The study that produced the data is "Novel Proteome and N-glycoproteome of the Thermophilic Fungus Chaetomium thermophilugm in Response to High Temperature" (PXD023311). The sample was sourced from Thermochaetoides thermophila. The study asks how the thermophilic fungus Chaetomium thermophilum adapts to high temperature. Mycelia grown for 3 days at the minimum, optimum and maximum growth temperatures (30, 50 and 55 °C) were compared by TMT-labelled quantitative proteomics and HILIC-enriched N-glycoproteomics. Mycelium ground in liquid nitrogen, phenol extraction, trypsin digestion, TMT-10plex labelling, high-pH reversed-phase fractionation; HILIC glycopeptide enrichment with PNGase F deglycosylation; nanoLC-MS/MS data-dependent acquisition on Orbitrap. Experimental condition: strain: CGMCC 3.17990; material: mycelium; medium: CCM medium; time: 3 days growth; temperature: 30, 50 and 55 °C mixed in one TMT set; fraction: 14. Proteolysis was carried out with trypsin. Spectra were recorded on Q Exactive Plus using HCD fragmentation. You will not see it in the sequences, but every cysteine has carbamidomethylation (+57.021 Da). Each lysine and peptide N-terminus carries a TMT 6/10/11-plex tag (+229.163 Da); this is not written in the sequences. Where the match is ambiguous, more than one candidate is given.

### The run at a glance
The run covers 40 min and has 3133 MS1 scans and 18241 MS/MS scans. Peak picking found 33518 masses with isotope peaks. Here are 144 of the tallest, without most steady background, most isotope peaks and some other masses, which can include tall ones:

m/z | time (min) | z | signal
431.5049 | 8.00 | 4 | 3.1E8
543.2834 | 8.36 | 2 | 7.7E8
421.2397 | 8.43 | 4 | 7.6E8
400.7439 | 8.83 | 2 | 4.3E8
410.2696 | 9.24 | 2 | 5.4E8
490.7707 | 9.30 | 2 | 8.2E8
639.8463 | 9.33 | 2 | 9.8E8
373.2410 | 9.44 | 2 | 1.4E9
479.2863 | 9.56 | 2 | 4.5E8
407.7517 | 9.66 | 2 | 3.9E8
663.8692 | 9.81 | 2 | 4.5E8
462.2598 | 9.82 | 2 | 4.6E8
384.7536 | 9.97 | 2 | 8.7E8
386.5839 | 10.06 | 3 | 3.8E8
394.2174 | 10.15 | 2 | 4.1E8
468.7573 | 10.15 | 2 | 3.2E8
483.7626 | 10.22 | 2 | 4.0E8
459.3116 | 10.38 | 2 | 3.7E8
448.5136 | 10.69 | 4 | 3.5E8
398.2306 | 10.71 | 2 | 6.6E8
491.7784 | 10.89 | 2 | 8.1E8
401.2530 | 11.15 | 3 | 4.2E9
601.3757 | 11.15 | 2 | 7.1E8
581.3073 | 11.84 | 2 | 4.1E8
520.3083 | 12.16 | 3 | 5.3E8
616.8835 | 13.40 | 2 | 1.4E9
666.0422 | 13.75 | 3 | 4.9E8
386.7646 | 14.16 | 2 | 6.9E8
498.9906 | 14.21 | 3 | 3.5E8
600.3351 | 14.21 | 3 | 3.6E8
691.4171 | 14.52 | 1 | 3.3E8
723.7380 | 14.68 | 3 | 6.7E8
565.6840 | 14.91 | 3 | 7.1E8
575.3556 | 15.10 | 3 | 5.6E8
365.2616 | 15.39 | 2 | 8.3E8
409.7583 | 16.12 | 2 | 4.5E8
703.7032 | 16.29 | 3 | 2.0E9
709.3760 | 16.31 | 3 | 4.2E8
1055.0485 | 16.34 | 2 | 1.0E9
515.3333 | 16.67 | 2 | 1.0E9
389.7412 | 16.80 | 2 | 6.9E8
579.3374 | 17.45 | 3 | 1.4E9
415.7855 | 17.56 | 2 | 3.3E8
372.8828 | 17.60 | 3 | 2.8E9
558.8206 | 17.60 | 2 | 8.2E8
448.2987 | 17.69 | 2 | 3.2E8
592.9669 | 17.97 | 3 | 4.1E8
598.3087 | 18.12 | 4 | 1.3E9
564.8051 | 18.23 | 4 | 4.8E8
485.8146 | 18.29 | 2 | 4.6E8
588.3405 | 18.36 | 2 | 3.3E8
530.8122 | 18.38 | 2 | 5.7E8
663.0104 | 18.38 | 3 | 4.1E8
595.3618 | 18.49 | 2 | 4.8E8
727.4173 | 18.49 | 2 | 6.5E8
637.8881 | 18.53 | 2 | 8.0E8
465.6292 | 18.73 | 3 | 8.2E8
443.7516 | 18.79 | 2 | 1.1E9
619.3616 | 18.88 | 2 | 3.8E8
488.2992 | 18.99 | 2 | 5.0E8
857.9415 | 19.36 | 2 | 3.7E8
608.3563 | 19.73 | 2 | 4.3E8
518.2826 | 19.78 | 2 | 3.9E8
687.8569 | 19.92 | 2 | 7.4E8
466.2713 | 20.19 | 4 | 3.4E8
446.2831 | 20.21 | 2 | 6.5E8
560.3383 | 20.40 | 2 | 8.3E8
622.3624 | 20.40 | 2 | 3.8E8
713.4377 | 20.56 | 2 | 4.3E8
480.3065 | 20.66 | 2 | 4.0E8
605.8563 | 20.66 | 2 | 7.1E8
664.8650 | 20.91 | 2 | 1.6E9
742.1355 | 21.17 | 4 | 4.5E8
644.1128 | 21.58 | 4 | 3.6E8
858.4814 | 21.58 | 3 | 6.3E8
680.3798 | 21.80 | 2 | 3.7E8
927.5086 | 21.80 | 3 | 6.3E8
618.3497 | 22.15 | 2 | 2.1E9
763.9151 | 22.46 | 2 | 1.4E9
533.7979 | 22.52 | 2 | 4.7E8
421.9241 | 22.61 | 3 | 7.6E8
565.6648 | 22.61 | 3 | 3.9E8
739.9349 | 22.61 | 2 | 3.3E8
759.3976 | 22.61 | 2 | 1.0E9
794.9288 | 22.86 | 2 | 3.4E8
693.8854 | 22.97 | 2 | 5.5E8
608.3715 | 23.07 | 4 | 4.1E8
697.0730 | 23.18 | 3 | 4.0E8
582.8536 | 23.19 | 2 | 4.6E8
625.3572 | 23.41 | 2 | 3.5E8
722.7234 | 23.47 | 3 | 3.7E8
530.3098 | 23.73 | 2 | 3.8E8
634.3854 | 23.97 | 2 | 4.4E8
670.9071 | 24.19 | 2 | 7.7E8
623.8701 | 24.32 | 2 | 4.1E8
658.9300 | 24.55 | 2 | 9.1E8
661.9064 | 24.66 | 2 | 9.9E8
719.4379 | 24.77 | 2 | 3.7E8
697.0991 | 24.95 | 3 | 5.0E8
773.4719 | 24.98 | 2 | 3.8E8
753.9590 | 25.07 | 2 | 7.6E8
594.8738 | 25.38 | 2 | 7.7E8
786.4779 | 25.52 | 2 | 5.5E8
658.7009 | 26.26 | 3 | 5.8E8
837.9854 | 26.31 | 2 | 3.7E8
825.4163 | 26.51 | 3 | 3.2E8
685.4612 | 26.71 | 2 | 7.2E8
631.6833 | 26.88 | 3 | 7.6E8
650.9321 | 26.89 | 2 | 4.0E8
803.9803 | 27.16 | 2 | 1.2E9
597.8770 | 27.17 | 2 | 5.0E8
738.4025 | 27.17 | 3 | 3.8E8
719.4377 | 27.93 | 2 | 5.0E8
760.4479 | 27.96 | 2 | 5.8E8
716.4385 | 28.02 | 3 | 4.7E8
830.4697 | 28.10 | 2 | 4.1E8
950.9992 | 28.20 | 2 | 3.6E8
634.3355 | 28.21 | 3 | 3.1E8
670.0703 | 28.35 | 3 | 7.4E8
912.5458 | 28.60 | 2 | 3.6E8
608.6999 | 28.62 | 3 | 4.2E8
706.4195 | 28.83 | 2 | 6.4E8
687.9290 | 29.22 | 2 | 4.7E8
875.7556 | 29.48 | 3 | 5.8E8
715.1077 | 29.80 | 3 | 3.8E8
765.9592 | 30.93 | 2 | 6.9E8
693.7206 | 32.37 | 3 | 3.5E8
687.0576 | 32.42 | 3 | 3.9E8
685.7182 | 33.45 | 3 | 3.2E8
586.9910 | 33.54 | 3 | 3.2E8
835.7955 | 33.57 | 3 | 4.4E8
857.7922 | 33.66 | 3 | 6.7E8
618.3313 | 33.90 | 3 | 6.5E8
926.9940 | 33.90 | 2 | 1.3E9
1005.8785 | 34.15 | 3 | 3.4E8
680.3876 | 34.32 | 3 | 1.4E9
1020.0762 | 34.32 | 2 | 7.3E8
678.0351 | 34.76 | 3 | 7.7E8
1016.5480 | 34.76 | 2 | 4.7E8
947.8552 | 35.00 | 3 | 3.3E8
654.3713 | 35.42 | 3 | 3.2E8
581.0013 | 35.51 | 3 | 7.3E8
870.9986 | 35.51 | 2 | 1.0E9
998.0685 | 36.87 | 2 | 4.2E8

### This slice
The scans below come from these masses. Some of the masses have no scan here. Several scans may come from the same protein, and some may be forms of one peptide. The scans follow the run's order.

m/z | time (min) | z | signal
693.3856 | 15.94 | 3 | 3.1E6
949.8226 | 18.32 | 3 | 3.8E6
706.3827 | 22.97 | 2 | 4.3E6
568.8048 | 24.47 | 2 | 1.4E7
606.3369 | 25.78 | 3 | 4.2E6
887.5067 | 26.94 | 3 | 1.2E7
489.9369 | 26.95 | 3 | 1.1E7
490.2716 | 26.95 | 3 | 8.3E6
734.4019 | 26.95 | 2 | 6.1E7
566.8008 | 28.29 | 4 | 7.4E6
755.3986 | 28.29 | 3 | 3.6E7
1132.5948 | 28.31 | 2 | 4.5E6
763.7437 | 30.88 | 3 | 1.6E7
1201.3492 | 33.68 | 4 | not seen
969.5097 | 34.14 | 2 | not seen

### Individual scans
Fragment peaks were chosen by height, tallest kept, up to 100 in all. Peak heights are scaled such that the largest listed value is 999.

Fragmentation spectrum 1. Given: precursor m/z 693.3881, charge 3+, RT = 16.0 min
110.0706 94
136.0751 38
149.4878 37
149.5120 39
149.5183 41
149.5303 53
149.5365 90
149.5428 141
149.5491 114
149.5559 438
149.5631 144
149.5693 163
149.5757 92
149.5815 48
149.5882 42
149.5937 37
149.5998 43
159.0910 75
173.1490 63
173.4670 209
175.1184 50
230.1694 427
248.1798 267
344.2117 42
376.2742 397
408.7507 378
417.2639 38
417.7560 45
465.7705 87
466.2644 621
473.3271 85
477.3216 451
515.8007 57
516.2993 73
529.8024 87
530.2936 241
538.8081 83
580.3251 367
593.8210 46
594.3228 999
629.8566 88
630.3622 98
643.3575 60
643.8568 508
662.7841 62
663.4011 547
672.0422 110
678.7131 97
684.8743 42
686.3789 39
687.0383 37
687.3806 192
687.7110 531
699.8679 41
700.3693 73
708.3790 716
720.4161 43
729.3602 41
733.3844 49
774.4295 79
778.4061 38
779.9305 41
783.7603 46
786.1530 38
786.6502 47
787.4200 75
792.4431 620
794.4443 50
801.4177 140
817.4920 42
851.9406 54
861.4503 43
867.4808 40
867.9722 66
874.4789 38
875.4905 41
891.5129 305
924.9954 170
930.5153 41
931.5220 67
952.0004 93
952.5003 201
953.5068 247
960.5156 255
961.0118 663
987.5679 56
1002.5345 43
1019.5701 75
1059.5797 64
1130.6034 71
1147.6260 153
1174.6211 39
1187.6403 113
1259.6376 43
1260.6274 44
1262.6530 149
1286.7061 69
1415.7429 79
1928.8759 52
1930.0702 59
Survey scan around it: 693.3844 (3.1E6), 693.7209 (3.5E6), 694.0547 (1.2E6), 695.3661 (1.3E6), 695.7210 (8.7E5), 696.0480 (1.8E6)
First choice: NKDN(deam)QQVEWTK
Match confidence: 99%
Not ruled out: none
Explained peaks: y1 (376.2742) | y2 (477.3216) | y3 (663.4011) | y4 (792.4431) | y5 (891.5129) | y6 (1019.5701) | y7 (1147.6260) | y8 (1262.6530) | y10++ (867.9722) | b1 (344.2117) | b3++ (408.7507) | b4 (931.5220) | b4++ (466.2644) | b5 (1059.5797) | b5++ (530.2936) | b6 (1187.6403) | b6++ (594.3228) | b7 (1286.7061) | b7++ (643.8568) | b8 (1415.7429) | b8++ (708.3790) | b9++ (801.4177) | b10++ (851.9406) | y4-H2O (774.4295) | y5-NH3 (874.4789) | y6-NH3 (1002.5345) | y7-NH3 (1130.6034) | b8-NH3++ (699.8679) | p-H2O+++ (687.3806) | p-NH3+++ (687.7110) | immonium W (159.0910) | intact tag (230.1694)

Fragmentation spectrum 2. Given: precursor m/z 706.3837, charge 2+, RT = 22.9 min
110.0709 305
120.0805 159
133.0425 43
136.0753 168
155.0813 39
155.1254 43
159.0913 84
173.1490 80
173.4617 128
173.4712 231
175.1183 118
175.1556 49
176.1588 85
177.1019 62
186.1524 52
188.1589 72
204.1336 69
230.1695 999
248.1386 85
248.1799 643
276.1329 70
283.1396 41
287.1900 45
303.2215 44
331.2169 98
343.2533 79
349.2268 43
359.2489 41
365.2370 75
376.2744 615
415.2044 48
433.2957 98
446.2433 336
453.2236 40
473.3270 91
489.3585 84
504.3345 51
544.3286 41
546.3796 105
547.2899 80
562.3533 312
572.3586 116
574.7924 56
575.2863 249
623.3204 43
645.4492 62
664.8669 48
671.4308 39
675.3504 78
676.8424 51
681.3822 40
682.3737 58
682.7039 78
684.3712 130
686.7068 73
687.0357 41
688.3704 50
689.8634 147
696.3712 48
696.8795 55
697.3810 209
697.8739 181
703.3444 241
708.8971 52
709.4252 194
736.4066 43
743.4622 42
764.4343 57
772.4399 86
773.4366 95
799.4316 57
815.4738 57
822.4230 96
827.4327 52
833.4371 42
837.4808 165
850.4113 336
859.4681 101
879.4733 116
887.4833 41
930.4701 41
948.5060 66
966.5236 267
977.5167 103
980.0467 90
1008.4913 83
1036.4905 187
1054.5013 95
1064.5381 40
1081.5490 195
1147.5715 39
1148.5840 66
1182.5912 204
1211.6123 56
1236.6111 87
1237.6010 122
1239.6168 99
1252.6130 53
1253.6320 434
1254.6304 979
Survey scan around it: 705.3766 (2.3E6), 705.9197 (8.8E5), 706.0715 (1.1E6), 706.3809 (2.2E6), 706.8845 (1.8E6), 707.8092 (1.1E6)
First choice: TDEQFWK
Match confidence: 99%
Not ruled out: none
Explained peaks: y1 (376.2744) | y2 (562.3533) | y3 (709.4252) | y4 (837.4808) | y5 (966.5236) | y6 (1081.5490) | b1 (331.2169) | b2 (446.2433) | b3 (575.2863) | b4 (703.3444) | b5 (850.4113) | b6 (1036.4905) | y1-NH3 (359.2489) | y5-H2O (948.5060) | a1 (303.2215) | a3 (547.2899) | a4 (675.3504) | a5 (822.4230) | a6 (1008.4913) | p-H2O++ (697.3810) | p-NH3++ (697.8739) | immonium F (120.0805) | immonium W (159.0913) | intact tag (230.1695)

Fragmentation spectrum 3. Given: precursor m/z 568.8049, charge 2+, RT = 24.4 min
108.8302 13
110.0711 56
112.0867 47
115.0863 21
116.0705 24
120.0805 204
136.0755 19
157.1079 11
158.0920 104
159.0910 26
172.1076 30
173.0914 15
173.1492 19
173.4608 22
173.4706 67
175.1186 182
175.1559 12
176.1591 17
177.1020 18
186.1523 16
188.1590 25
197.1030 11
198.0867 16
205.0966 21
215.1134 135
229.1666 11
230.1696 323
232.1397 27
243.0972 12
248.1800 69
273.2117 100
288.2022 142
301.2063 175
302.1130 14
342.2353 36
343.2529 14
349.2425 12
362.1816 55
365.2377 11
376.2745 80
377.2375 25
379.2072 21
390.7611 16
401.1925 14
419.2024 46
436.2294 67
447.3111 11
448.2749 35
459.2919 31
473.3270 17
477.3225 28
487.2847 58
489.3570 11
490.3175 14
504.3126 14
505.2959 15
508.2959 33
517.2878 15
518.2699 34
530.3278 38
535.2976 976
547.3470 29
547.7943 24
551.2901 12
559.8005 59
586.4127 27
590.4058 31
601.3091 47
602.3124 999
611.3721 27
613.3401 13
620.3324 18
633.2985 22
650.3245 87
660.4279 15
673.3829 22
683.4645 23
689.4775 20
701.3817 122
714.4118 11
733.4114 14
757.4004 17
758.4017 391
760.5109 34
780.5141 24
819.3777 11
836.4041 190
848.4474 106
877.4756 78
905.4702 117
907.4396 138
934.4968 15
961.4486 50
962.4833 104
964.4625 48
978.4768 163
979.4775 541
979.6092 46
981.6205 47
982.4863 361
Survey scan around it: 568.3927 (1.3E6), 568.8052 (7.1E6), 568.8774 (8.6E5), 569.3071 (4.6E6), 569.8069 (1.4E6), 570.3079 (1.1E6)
First choice: AWDVGFGR
Match confidence: 99%
Not ruled out: none
Explained peaks: y1 (175.1186) | y2 (232.1397) | y3 (379.2072) | y4 (436.2294) | y5 (535.2976) | y6 (650.3245) | y7 (836.4041) | b1 (301.2063) | b2 (487.2847) | b3 (602.3124) | b4 (701.3817) | b5 (758.4017) | b6 (905.4702) | b7 (962.4833) | y1-H2O (157.1079) | y1-NH3 (158.0920) | y2-NH3 (215.1134) | y3-NH3 (362.1816) | y4-NH3 (419.2024) | y5-NH3 (518.2699) | y6-NH3 (633.2985) | y7-NH3 (819.3777) | a1 (273.2117) | a2 (459.2919) | a4 (673.3829) | a6 (877.4756) | a7 (934.4968) | p-H2O++ (559.8005) | internal GF-CO (177.1020) | internal GF (205.0966) | internal WD (302.1130) | immonium R-NH3 (112.0867) | immonium F (120.0805) | immonium W (159.0910) | intact tag (230.1696)

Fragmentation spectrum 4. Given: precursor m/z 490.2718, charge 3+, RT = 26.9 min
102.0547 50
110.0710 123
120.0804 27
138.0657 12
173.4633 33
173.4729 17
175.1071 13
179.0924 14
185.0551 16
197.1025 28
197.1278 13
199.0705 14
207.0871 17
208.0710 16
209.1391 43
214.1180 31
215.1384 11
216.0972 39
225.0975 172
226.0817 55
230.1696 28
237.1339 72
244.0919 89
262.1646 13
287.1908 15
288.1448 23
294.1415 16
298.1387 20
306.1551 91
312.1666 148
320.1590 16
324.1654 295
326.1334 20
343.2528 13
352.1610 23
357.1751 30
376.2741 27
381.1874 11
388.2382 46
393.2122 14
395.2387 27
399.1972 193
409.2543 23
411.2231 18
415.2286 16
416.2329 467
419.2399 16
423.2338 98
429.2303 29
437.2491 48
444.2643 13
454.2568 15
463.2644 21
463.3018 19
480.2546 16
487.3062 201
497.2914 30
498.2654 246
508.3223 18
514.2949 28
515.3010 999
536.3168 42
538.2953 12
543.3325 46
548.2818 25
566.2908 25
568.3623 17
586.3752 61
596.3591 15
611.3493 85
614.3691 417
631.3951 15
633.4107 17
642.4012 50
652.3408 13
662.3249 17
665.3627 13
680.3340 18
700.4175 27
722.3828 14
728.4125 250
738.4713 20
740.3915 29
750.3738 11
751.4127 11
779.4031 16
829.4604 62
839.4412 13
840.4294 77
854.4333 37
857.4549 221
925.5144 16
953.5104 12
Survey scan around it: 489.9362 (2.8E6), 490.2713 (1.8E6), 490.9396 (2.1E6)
First choice: GEVVNEIVSHVG at M+1
Match confidence: 99%
Not ruled out: none
Explained peaks: y2 (175.1071) | y3 (312.1666) | y4 (399.1972) | y5 (498.2654) | y6 (611.3493) | y7 (740.3915) | y8 (854.4333) | y9 (953.5104) | b1 (287.1908) | b2 (416.2329) | b3 (515.3010) | b4 (614.3691) | b5 (728.4125) | b6 (857.4549) | y4-H2O (381.1874) | y5-H2O (480.2546) | y7-H2O (722.3828) | b3-H2O (497.2914) | b4-H2O (596.3591) | b6-H2O (839.4412) | b6-NH3 (840.4294) | a2 (388.2382) | a3 (487.3062) | a4 (586.3752) | a5 (700.4175) | a6 (829.4604) | internal SH-CO (197.1025) | internal SH-H2O (207.0871) | internal HV-CO (209.1391) | internal VN (214.1180) | internal NE-CO (216.0972) | internal SH (225.0975) | internal NE-H2O (226.0817) | internal HV (237.1339) | internal NE (244.0919) | internal VSH-H2O (306.1551) | internal VSH (324.1654) | internal NEI (357.1751) | internal VSHV (423.2338) | internal EIVS (429.2303) | internal IVSH (437.2491) | immonium E (102.0547) | immonium H (110.0710) | intact tag (230.1696)

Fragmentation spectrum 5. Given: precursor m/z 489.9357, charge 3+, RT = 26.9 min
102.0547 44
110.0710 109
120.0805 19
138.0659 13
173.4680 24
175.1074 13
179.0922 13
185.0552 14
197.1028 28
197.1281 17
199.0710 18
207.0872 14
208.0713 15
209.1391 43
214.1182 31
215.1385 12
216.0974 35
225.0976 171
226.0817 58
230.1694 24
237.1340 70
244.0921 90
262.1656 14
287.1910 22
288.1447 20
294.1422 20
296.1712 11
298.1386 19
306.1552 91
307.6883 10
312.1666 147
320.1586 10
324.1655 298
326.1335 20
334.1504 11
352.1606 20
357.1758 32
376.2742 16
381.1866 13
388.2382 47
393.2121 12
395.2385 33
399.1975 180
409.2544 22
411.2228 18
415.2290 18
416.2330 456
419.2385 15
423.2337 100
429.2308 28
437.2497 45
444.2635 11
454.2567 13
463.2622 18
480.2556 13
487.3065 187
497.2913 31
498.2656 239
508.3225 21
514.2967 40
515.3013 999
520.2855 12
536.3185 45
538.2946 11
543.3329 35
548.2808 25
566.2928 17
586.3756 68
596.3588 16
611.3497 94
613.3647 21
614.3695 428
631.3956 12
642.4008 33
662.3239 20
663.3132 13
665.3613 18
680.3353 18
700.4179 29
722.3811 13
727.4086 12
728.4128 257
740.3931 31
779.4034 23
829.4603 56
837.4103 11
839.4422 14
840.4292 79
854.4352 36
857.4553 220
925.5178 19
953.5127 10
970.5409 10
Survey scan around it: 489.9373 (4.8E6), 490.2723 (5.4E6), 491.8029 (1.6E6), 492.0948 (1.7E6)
First choice: GEVVNEIVSHVG
Match confidence: 99%
Not ruled out: none
Explained peaks: y2 (175.1074) | y3 (312.1666) | y4 (399.1975) | y5 (498.2656) | y6 (611.3497) | y7 (740.3931) | y8 (854.4352) | b1 (287.1910) | b2 (416.2330) | b3 (515.3013) | b4 (614.3695) | b5 (728.4128) | b6 (857.4553) | b7 (970.5409) | y4-H2O (381.1866) | y5-H2O (480.2556) | y7-H2O (722.3811) | y8-NH3 (837.4103) | b3-H2O (497.2913) | b4-H2O (596.3588) | b6-H2O (839.4422) | b6-NH3 (840.4292) | a2 (388.2382) | a3 (487.3065) | a4 (586.3756) | a5 (700.4179) | a6 (829.4603) | internal SH-CO (197.1028) | internal SH-H2O (207.0872) | internal HV-CO (209.1391) | internal VN (214.1182) | internal NE-CO (216.0974) | internal SH (225.0976) | internal NE-H2O (226.0817) | internal HV (237.1340) | internal NE (244.0921) | internal VSH-H2O (306.1552) | internal VSH (324.1655) | internal NEI (357.1758) | internal VSHV (423.2337) | internal EIVS (429.2308) | internal IVSH (437.2497) | immonium E (102.0547) | immonium H (110.0710) | intact tag (230.1694)

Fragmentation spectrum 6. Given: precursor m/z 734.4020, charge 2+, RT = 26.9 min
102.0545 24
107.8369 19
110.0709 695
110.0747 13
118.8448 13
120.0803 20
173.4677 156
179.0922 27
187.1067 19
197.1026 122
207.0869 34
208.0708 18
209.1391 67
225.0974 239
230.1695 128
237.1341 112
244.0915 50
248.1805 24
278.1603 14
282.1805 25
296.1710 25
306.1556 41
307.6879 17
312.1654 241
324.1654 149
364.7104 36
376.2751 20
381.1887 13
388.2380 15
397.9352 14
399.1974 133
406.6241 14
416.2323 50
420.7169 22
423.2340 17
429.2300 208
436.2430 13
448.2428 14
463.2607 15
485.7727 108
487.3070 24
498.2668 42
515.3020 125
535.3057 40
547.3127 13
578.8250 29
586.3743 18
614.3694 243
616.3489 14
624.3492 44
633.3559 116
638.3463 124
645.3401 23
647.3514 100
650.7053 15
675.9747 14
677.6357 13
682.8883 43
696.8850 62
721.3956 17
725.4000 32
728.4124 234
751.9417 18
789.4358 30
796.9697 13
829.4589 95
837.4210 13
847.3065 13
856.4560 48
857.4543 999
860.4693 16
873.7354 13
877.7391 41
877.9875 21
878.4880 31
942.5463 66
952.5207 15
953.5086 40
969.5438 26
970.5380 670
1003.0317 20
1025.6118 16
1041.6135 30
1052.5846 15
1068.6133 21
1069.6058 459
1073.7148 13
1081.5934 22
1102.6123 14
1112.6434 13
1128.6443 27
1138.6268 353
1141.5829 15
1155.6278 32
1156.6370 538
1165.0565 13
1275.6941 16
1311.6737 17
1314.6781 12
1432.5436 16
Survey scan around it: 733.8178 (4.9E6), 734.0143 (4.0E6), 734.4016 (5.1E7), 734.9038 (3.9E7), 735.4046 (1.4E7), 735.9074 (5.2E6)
Same neutral mass as scan 5, at another charge and at about the same time. Recurring here: scan 5's b3, b4, b5, b6, b7, y3, y4 and y5.
First choice: GEVVNEIVSHVG
Match confidence: 99%
Not ruled out: none
Explained peaks: y3 (312.1654) | y4 (399.1974) | y5 (498.2668) | y9 (953.5086) | b2 (416.2323) | b3 (515.3020) | b4 (614.3694) | b5 (728.4124) | b6 (857.4543) | b7 (970.5380) | b8 (1069.6058) | b9 (1156.6370) | b10++ (647.3514) | b11++ (696.8850) | y4-H2O (381.1887) | b7-H2O (952.5207) | b9-H2O (1138.6268) | b10-H2O (1275.6941) | b10-H2O++ (638.3463) | a2 (388.2380) | a3 (487.3070) | a4 (586.3743) | a6 (829.4589) | a7 (942.5463) | a8 (1041.6135) | a9 (1128.6443) | p-H2O++ (725.4000) | internal VS (187.1067) | internal SH-CO (197.1026) | internal SH-H2O (207.0869) | internal HV-CO (209.1391) | internal SH (225.0974) | internal HV (237.1341) | internal NE (244.0915) | internal VSH-H2O (306.1556) | internal VSH (324.1654) | internal VSHV (423.2340) | internal EIVS (429.2300) | immonium E (102.0545) | immonium H (110.0709) | intact tag (230.1695)

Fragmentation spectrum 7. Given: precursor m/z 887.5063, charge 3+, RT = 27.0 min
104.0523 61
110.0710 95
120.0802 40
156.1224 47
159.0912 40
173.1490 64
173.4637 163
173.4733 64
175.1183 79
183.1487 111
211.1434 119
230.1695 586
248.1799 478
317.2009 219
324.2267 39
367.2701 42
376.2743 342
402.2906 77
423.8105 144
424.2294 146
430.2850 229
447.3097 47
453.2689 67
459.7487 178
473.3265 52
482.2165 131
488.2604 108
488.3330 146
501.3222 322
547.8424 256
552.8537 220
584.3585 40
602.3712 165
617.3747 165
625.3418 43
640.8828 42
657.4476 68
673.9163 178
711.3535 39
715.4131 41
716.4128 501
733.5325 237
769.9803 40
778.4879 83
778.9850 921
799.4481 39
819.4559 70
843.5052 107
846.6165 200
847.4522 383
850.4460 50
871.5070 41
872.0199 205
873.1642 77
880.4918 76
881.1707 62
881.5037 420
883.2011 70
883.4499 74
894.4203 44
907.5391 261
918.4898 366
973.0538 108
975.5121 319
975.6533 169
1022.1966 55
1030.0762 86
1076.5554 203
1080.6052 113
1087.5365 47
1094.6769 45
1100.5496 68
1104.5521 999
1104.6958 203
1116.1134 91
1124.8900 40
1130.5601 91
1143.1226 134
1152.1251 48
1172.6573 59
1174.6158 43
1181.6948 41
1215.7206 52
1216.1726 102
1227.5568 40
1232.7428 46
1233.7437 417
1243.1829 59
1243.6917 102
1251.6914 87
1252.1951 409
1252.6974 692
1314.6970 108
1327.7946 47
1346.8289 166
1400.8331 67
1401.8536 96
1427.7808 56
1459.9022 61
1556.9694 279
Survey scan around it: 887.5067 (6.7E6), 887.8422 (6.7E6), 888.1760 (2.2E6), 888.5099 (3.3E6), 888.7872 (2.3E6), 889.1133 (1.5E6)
First choice: SLATNMAGEPLIEEEIKK
Match confidence: 99%
Not ruled out: none
Explained peaks: y1 (376.2743) | y2 (733.5325) | y2++ (367.2701) | y3 (846.6165) | y3++ (423.8105) | y4 (975.6533) | y4++ (488.3330) | y5 (1104.6958) | y5++ (552.8537) | y6 (1233.7437) | y6++ (617.3747) | y7 (1346.8289) | y7++ (673.9163) | y8 (1459.9022) | y9 (1556.9694) | y9++ (778.9850) | y10++ (843.5052) | y11++ (872.0199) | y12++ (907.5391) | y13++ (973.0538) | y14++ (1030.0762) | y15++ (1080.6052) | y16++ (1116.1134) | y17++ (1172.6573) | b1 (317.2009) | b2 (430.2850) | b3 (501.3222) | b4 (602.3712) | b5 (716.4128) | b6 (847.4522) | b7 (918.4898) | b8 (975.5121) | b9 (1104.5521) | b11 (1314.6970) | b12 (1427.7808) | b17++ (1143.1226) | y6-H2O (1215.7206) | y9-H2O++ (769.9803) | b4-H2O (584.3585) | b9-NH3 (1087.5365) | a2 (402.2906) | a3 (473.3265) | a6 (819.4559) | a9 (1076.5554) | p-H2O+++ (881.5037) | internal PL-CO (183.1487) | internal PL (211.1434) | internal PLI (324.2267) | internal EPLI (453.2689) | internal PLIEEE (711.3535) | immonium M (104.0523) | intact tag (230.1695)

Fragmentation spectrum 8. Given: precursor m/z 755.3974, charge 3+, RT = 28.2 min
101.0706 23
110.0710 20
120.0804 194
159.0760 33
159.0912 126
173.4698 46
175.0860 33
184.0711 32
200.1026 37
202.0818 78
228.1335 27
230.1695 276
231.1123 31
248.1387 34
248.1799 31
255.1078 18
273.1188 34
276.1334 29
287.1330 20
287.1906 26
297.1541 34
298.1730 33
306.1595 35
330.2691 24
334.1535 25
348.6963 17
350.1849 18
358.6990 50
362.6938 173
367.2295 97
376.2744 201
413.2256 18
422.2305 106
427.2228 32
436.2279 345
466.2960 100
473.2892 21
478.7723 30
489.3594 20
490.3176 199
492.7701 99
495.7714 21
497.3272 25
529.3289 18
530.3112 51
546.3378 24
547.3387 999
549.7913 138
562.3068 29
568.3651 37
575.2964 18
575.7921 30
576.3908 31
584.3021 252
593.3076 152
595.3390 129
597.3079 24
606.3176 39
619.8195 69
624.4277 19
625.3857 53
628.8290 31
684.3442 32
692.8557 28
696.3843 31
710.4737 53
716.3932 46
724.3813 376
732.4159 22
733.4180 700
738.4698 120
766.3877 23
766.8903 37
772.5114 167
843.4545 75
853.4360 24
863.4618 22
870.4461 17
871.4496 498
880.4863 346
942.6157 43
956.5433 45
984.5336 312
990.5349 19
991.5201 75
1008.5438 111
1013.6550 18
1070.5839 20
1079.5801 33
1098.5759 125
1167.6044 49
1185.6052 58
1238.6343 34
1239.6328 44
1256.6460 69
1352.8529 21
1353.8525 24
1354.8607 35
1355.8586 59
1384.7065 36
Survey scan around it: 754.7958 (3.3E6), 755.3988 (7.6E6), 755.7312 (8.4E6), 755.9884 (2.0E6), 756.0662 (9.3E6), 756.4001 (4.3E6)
First choice: HVEEFLNSAQFWGNK
Match confidence: 99%
Not ruled out: none
Explained peaks: y1 (376.2744) | y2 (490.3176) | y3 (547.3387) | y4 (733.4180) | y5 (880.4863) | y6 (1008.5438) | y7 (1079.5801) | b1 (367.2295) | b2 (466.2960) | b3 (595.3390) | b3++ (298.1730) | b4 (724.3813) | b4++ (362.6938) | b5 (871.4496) | b5++ (436.2279) | b6 (984.5336) | b6++ (492.7701) | b7 (1098.5759) | b7++ (549.7913) | b8 (1185.6052) | b8++ (593.3076) | b9 (1256.6460) | b9++ (628.8290) | b10 (1384.7065) | b10++ (692.8557) | b11++ (766.3877) | y2-NH3 (473.2892) | y3-H2O (529.3289) | y3-NH3 (530.3112) | y4-NH3 (716.3932) | y4-NH3++ (358.6990) | y5-NH3 (863.4618) | y6-NH3 (991.5201) | y8-NH3++ (575.2964) | b5-H2O (853.4360) | b5-H2O++ (427.2228) | b8-H2O (1167.6044) | b8-H2O++ (584.3021) | b9-H2O (1238.6343) | b9-H2O++ (619.8195) | b10-NH3++ (684.3442) | a4 (696.3843) | a5 (843.4545) | a6 (956.5433) | a7 (1070.5839) | internal SA (159.0760) | internal NS-H2O (184.0711) | internal AQ (200.1026) | internal NS (202.0818) | internal LN (228.1335) | internal QF-CO (248.1387) | internal NSA-H2O (255.1078) | internal NSA (273.1188) | internal QF (276.1334) | internal SAQ (287.1330) | internal FW-CO (306.1595) | internal FW (334.1535) | immonium Q (101.0706) | immonium H (110.0710) | immonium F (120.0804) | immonium W (159.0912) | intact tag (230.1695) | b11++ isotope (766.8903) | b9-H2O isotope (1239.6328)
Probable second peptide in the scan: GPLAGIPVSLK (2+), giving y2 (489.3594) | b3 (497.3272) | b4 (568.3651) | y3 (576.3908) | b5 (625.3857) | b6 (738.4698) | y5 (772.5114) | y7 (942.6157) | y8 (1013.6550)

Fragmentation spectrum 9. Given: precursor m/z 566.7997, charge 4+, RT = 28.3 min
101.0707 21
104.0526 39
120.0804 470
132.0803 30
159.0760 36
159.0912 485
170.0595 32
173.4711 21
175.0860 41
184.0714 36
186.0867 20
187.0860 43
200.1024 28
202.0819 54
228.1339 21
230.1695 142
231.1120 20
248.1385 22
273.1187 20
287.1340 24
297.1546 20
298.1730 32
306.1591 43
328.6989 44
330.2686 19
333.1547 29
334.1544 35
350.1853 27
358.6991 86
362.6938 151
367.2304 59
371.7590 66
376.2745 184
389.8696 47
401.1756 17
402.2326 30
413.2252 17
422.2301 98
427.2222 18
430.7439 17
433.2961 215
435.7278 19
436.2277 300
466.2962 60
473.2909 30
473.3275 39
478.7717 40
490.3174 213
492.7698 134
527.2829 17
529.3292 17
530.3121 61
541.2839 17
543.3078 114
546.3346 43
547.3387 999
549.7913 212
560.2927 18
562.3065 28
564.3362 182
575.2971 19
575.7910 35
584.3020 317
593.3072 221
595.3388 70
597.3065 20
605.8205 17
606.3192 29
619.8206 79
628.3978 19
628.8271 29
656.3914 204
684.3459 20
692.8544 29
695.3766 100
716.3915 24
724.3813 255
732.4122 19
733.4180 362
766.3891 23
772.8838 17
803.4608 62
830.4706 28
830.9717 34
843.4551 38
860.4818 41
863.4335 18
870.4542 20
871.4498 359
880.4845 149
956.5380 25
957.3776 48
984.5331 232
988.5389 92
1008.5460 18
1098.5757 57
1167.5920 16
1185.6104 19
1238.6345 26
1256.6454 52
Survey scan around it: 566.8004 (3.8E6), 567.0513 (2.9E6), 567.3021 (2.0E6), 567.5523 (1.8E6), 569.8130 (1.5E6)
Same neutral mass as scan 8, in a different charge state and at about the same time. The peaks in common include that scan's b10++, b11++, y1, y2, y3, y4, y5 and y6.
First choice: HVEEFLNSAQFWGNK
Match confidence: 99%
Not ruled out: none
Explained peaks: y1 (376.2745) | y2 (490.3174) | y3 (547.3387) | y4 (733.4180) | y5 (880.4845) | y6 (1008.5460) | b1 (367.2304) | b2 (466.2962) | b3 (595.3388) | b3++ (298.1730) | b4 (724.3813) | b4++ (362.6938) | b5 (871.4498) | b5++ (436.2277) | b6 (984.5331) | b6++ (492.7698) | b7 (1098.5757) | b7++ (549.7913) | b8 (1185.6104) | b8++ (593.3072) | b9 (1256.6454) | b9++ (628.8271) | b10++ (692.8544) | b11++ (766.3891) | y2-NH3 (473.2909) | y3-H2O (529.3292) | y3-NH3 (530.3121) | y4-NH3 (716.3915) | y4-NH3++ (358.6991) | y8-NH3++ (575.2971) | b5-H2O++ (427.2222) | b7-NH3++ (541.2839) | b8-H2O (1167.5920) | b8-H2O++ (584.3020) | b9-H2O (1238.6345) | b9-H2O++ (619.8206) | b10-NH3++ (684.3459) | a5 (843.4551) | a6 (956.5380) | internal SA (159.0760) | internal NS-H2O (184.0714) | internal AQ (200.1024) | internal NS (202.0819) | internal LN (228.1339) | internal NSA (273.1187) | internal SAQ (287.1340) | internal FW-CO (306.1591) | internal FW (334.1544) | internal NSAQ (401.1756) | immonium Q (101.0707) | immonium F (120.0804) | immonium W (159.0912) | intact tag (230.1695)

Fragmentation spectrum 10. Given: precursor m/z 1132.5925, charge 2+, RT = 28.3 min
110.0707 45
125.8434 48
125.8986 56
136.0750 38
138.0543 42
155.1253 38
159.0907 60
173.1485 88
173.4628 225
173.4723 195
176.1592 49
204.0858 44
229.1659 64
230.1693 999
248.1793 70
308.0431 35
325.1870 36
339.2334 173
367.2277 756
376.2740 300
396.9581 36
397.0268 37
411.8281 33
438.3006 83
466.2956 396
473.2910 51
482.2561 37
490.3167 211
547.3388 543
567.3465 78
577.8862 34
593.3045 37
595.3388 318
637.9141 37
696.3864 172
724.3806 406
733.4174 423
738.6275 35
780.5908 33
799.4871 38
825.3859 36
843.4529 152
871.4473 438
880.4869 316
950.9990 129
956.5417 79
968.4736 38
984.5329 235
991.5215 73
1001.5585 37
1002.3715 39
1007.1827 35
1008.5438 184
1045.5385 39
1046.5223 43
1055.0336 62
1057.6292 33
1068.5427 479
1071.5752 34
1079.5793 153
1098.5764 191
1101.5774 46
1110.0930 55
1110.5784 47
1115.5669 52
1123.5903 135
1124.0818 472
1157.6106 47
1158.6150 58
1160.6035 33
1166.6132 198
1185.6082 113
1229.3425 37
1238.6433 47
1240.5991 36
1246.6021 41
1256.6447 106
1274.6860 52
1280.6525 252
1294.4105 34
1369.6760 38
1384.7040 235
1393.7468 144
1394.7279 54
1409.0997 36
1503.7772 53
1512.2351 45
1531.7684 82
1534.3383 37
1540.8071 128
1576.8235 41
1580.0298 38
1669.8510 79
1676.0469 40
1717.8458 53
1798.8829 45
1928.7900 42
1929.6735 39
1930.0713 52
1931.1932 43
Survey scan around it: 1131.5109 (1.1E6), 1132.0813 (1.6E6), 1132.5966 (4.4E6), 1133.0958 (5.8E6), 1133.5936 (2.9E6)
Same neutral mass as scan 8, at another charge and at about the same time. Shared peaks include that scan's b10, y1, y2, y3, y4, y5, y6 and y7.
First choice: HVEEFLNSAQFWGNK
Match confidence: 99%
Not ruled out: none
Explained peaks: y1 (376.2740) | y2 (490.3167) | y3 (547.3388) | y4 (733.4174) | y5 (880.4869) | y6 (1008.5438) | y7 (1079.5793) | y8 (1166.6132) | y9 (1280.6525) | y10 (1393.7468) | y11 (1540.8071) | y12 (1669.8510) | y13 (1798.8829) | b1 (367.2277) | b2 (466.2956) | b3 (595.3388) | b4 (724.3806) | b5 (871.4473) | b6 (984.5329) | b7 (1098.5764) | b8 (1185.6082) | b8++ (593.3045) | b9 (1256.6447) | b10 (1384.7040) | b11 (1531.7684) | b12 (1717.8458) | y2-NH3 (473.2910) | y6-NH3 (991.5215) | b9-H2O (1238.6433) | a1 (339.2334) | a2 (438.3006) | a3 (567.3465) | a4 (696.3864) | a5 (843.4529) | a6 (956.5417) | a8 (1157.6106) | a11 (1503.7772) | p-H2O++ (1123.5903) | p-NH3++ (1124.0818) | immonium H (110.0707) | immonium W (159.0907) | intact tag (230.1693) | a8 isotope (1158.6150)

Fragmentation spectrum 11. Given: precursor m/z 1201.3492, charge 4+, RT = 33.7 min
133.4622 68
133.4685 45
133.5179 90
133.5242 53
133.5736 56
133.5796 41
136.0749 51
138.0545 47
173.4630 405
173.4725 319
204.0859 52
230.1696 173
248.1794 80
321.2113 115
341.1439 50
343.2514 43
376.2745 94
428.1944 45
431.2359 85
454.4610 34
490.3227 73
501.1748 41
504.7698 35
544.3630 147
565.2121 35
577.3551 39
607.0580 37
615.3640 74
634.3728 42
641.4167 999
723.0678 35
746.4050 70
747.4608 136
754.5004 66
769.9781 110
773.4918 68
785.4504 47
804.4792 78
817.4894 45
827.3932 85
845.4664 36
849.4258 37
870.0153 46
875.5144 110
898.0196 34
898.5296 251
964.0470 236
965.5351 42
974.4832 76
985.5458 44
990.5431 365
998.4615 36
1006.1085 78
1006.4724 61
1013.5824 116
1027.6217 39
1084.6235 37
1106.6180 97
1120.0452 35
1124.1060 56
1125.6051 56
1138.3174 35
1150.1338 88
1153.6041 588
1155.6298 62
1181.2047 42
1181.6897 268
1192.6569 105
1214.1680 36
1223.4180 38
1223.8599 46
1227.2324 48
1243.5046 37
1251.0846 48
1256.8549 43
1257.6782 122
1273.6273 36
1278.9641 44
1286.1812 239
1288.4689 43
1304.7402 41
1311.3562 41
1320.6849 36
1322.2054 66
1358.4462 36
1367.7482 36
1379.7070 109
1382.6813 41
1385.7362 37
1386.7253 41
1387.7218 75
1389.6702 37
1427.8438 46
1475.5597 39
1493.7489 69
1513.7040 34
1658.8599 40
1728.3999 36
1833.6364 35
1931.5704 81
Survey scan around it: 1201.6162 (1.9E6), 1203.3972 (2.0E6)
First choice: unidentified

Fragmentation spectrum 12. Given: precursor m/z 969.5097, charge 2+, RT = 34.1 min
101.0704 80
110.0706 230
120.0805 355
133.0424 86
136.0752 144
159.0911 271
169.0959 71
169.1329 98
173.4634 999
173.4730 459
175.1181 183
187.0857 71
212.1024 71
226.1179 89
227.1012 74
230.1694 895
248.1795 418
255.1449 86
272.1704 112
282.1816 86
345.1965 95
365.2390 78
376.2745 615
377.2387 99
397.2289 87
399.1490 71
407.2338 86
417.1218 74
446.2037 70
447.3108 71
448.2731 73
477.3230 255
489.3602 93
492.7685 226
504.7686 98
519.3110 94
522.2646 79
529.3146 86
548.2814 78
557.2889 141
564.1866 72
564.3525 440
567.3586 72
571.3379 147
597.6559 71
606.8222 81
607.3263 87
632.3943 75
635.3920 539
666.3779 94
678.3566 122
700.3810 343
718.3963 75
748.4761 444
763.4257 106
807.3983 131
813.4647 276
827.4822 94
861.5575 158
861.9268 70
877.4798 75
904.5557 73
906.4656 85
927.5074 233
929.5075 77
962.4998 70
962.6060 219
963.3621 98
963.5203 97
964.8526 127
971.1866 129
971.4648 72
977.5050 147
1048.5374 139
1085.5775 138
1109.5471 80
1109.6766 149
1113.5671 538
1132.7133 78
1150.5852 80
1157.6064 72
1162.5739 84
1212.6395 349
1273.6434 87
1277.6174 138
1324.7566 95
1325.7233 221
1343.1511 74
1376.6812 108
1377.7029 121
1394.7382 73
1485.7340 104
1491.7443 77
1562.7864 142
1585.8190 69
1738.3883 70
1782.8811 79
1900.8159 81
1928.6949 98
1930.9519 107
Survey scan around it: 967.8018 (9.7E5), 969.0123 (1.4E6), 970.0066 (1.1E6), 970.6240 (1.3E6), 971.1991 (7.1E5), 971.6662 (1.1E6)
First choice: not identified

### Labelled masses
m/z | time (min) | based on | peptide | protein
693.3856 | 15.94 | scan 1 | NKDN(deam)QQVEWTK | Adenylyl cyclase-associated protein (G0S645)
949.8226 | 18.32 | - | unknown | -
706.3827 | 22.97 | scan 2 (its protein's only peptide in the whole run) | TDEQFWK | Major facilitator superfamily (MFS) profile domain-containing protein (G0S3S9) (rests on one peptide)
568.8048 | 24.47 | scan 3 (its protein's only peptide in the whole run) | AWDVGFGR | Lethal giant larvae (Lgl)-like C-terminal domain-containing protein (G0S2D5) (rests on one peptide)
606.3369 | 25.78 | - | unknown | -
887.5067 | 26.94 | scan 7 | SLATNMAGEPLIEEEIKK | Altered inheritance of mitochondria protein 21 (G0SAM1)
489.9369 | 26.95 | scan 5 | GEVVNEIVSHVG | Adenylyl cyclase-associated protein (G0S645)
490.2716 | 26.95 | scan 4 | GEVVNEIVSHVG at M+1 | Adenylyl cyclase-associated protein (G0S645)
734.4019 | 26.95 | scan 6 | GEVVNEIVSHVG | Adenylyl cyclase-associated protein (G0S645)
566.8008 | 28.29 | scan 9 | HVEEFLNSAQFWGNK | Adenylyl cyclase-associated protein (G0S645)
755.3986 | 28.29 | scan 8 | HVEEFLNSAQFWGNK | Adenylyl cyclase-associated protein (G0S645)
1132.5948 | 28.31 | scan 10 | HVEEFLNSAQFWGNK | Adenylyl cyclase-associated protein (G0S645)
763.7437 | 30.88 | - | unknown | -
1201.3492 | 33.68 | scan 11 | unknown | -
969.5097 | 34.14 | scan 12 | unknown | -

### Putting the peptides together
- Scans 1, 4, 5, 6, 8, 9 and 10: 3 peptides of Adenylyl cyclase-associated protein (CTHT_0034130, G0S645, Chaetomium thermophilum). These scans cover residues 196-210, 217-227 and 529-540 of its 540 residues.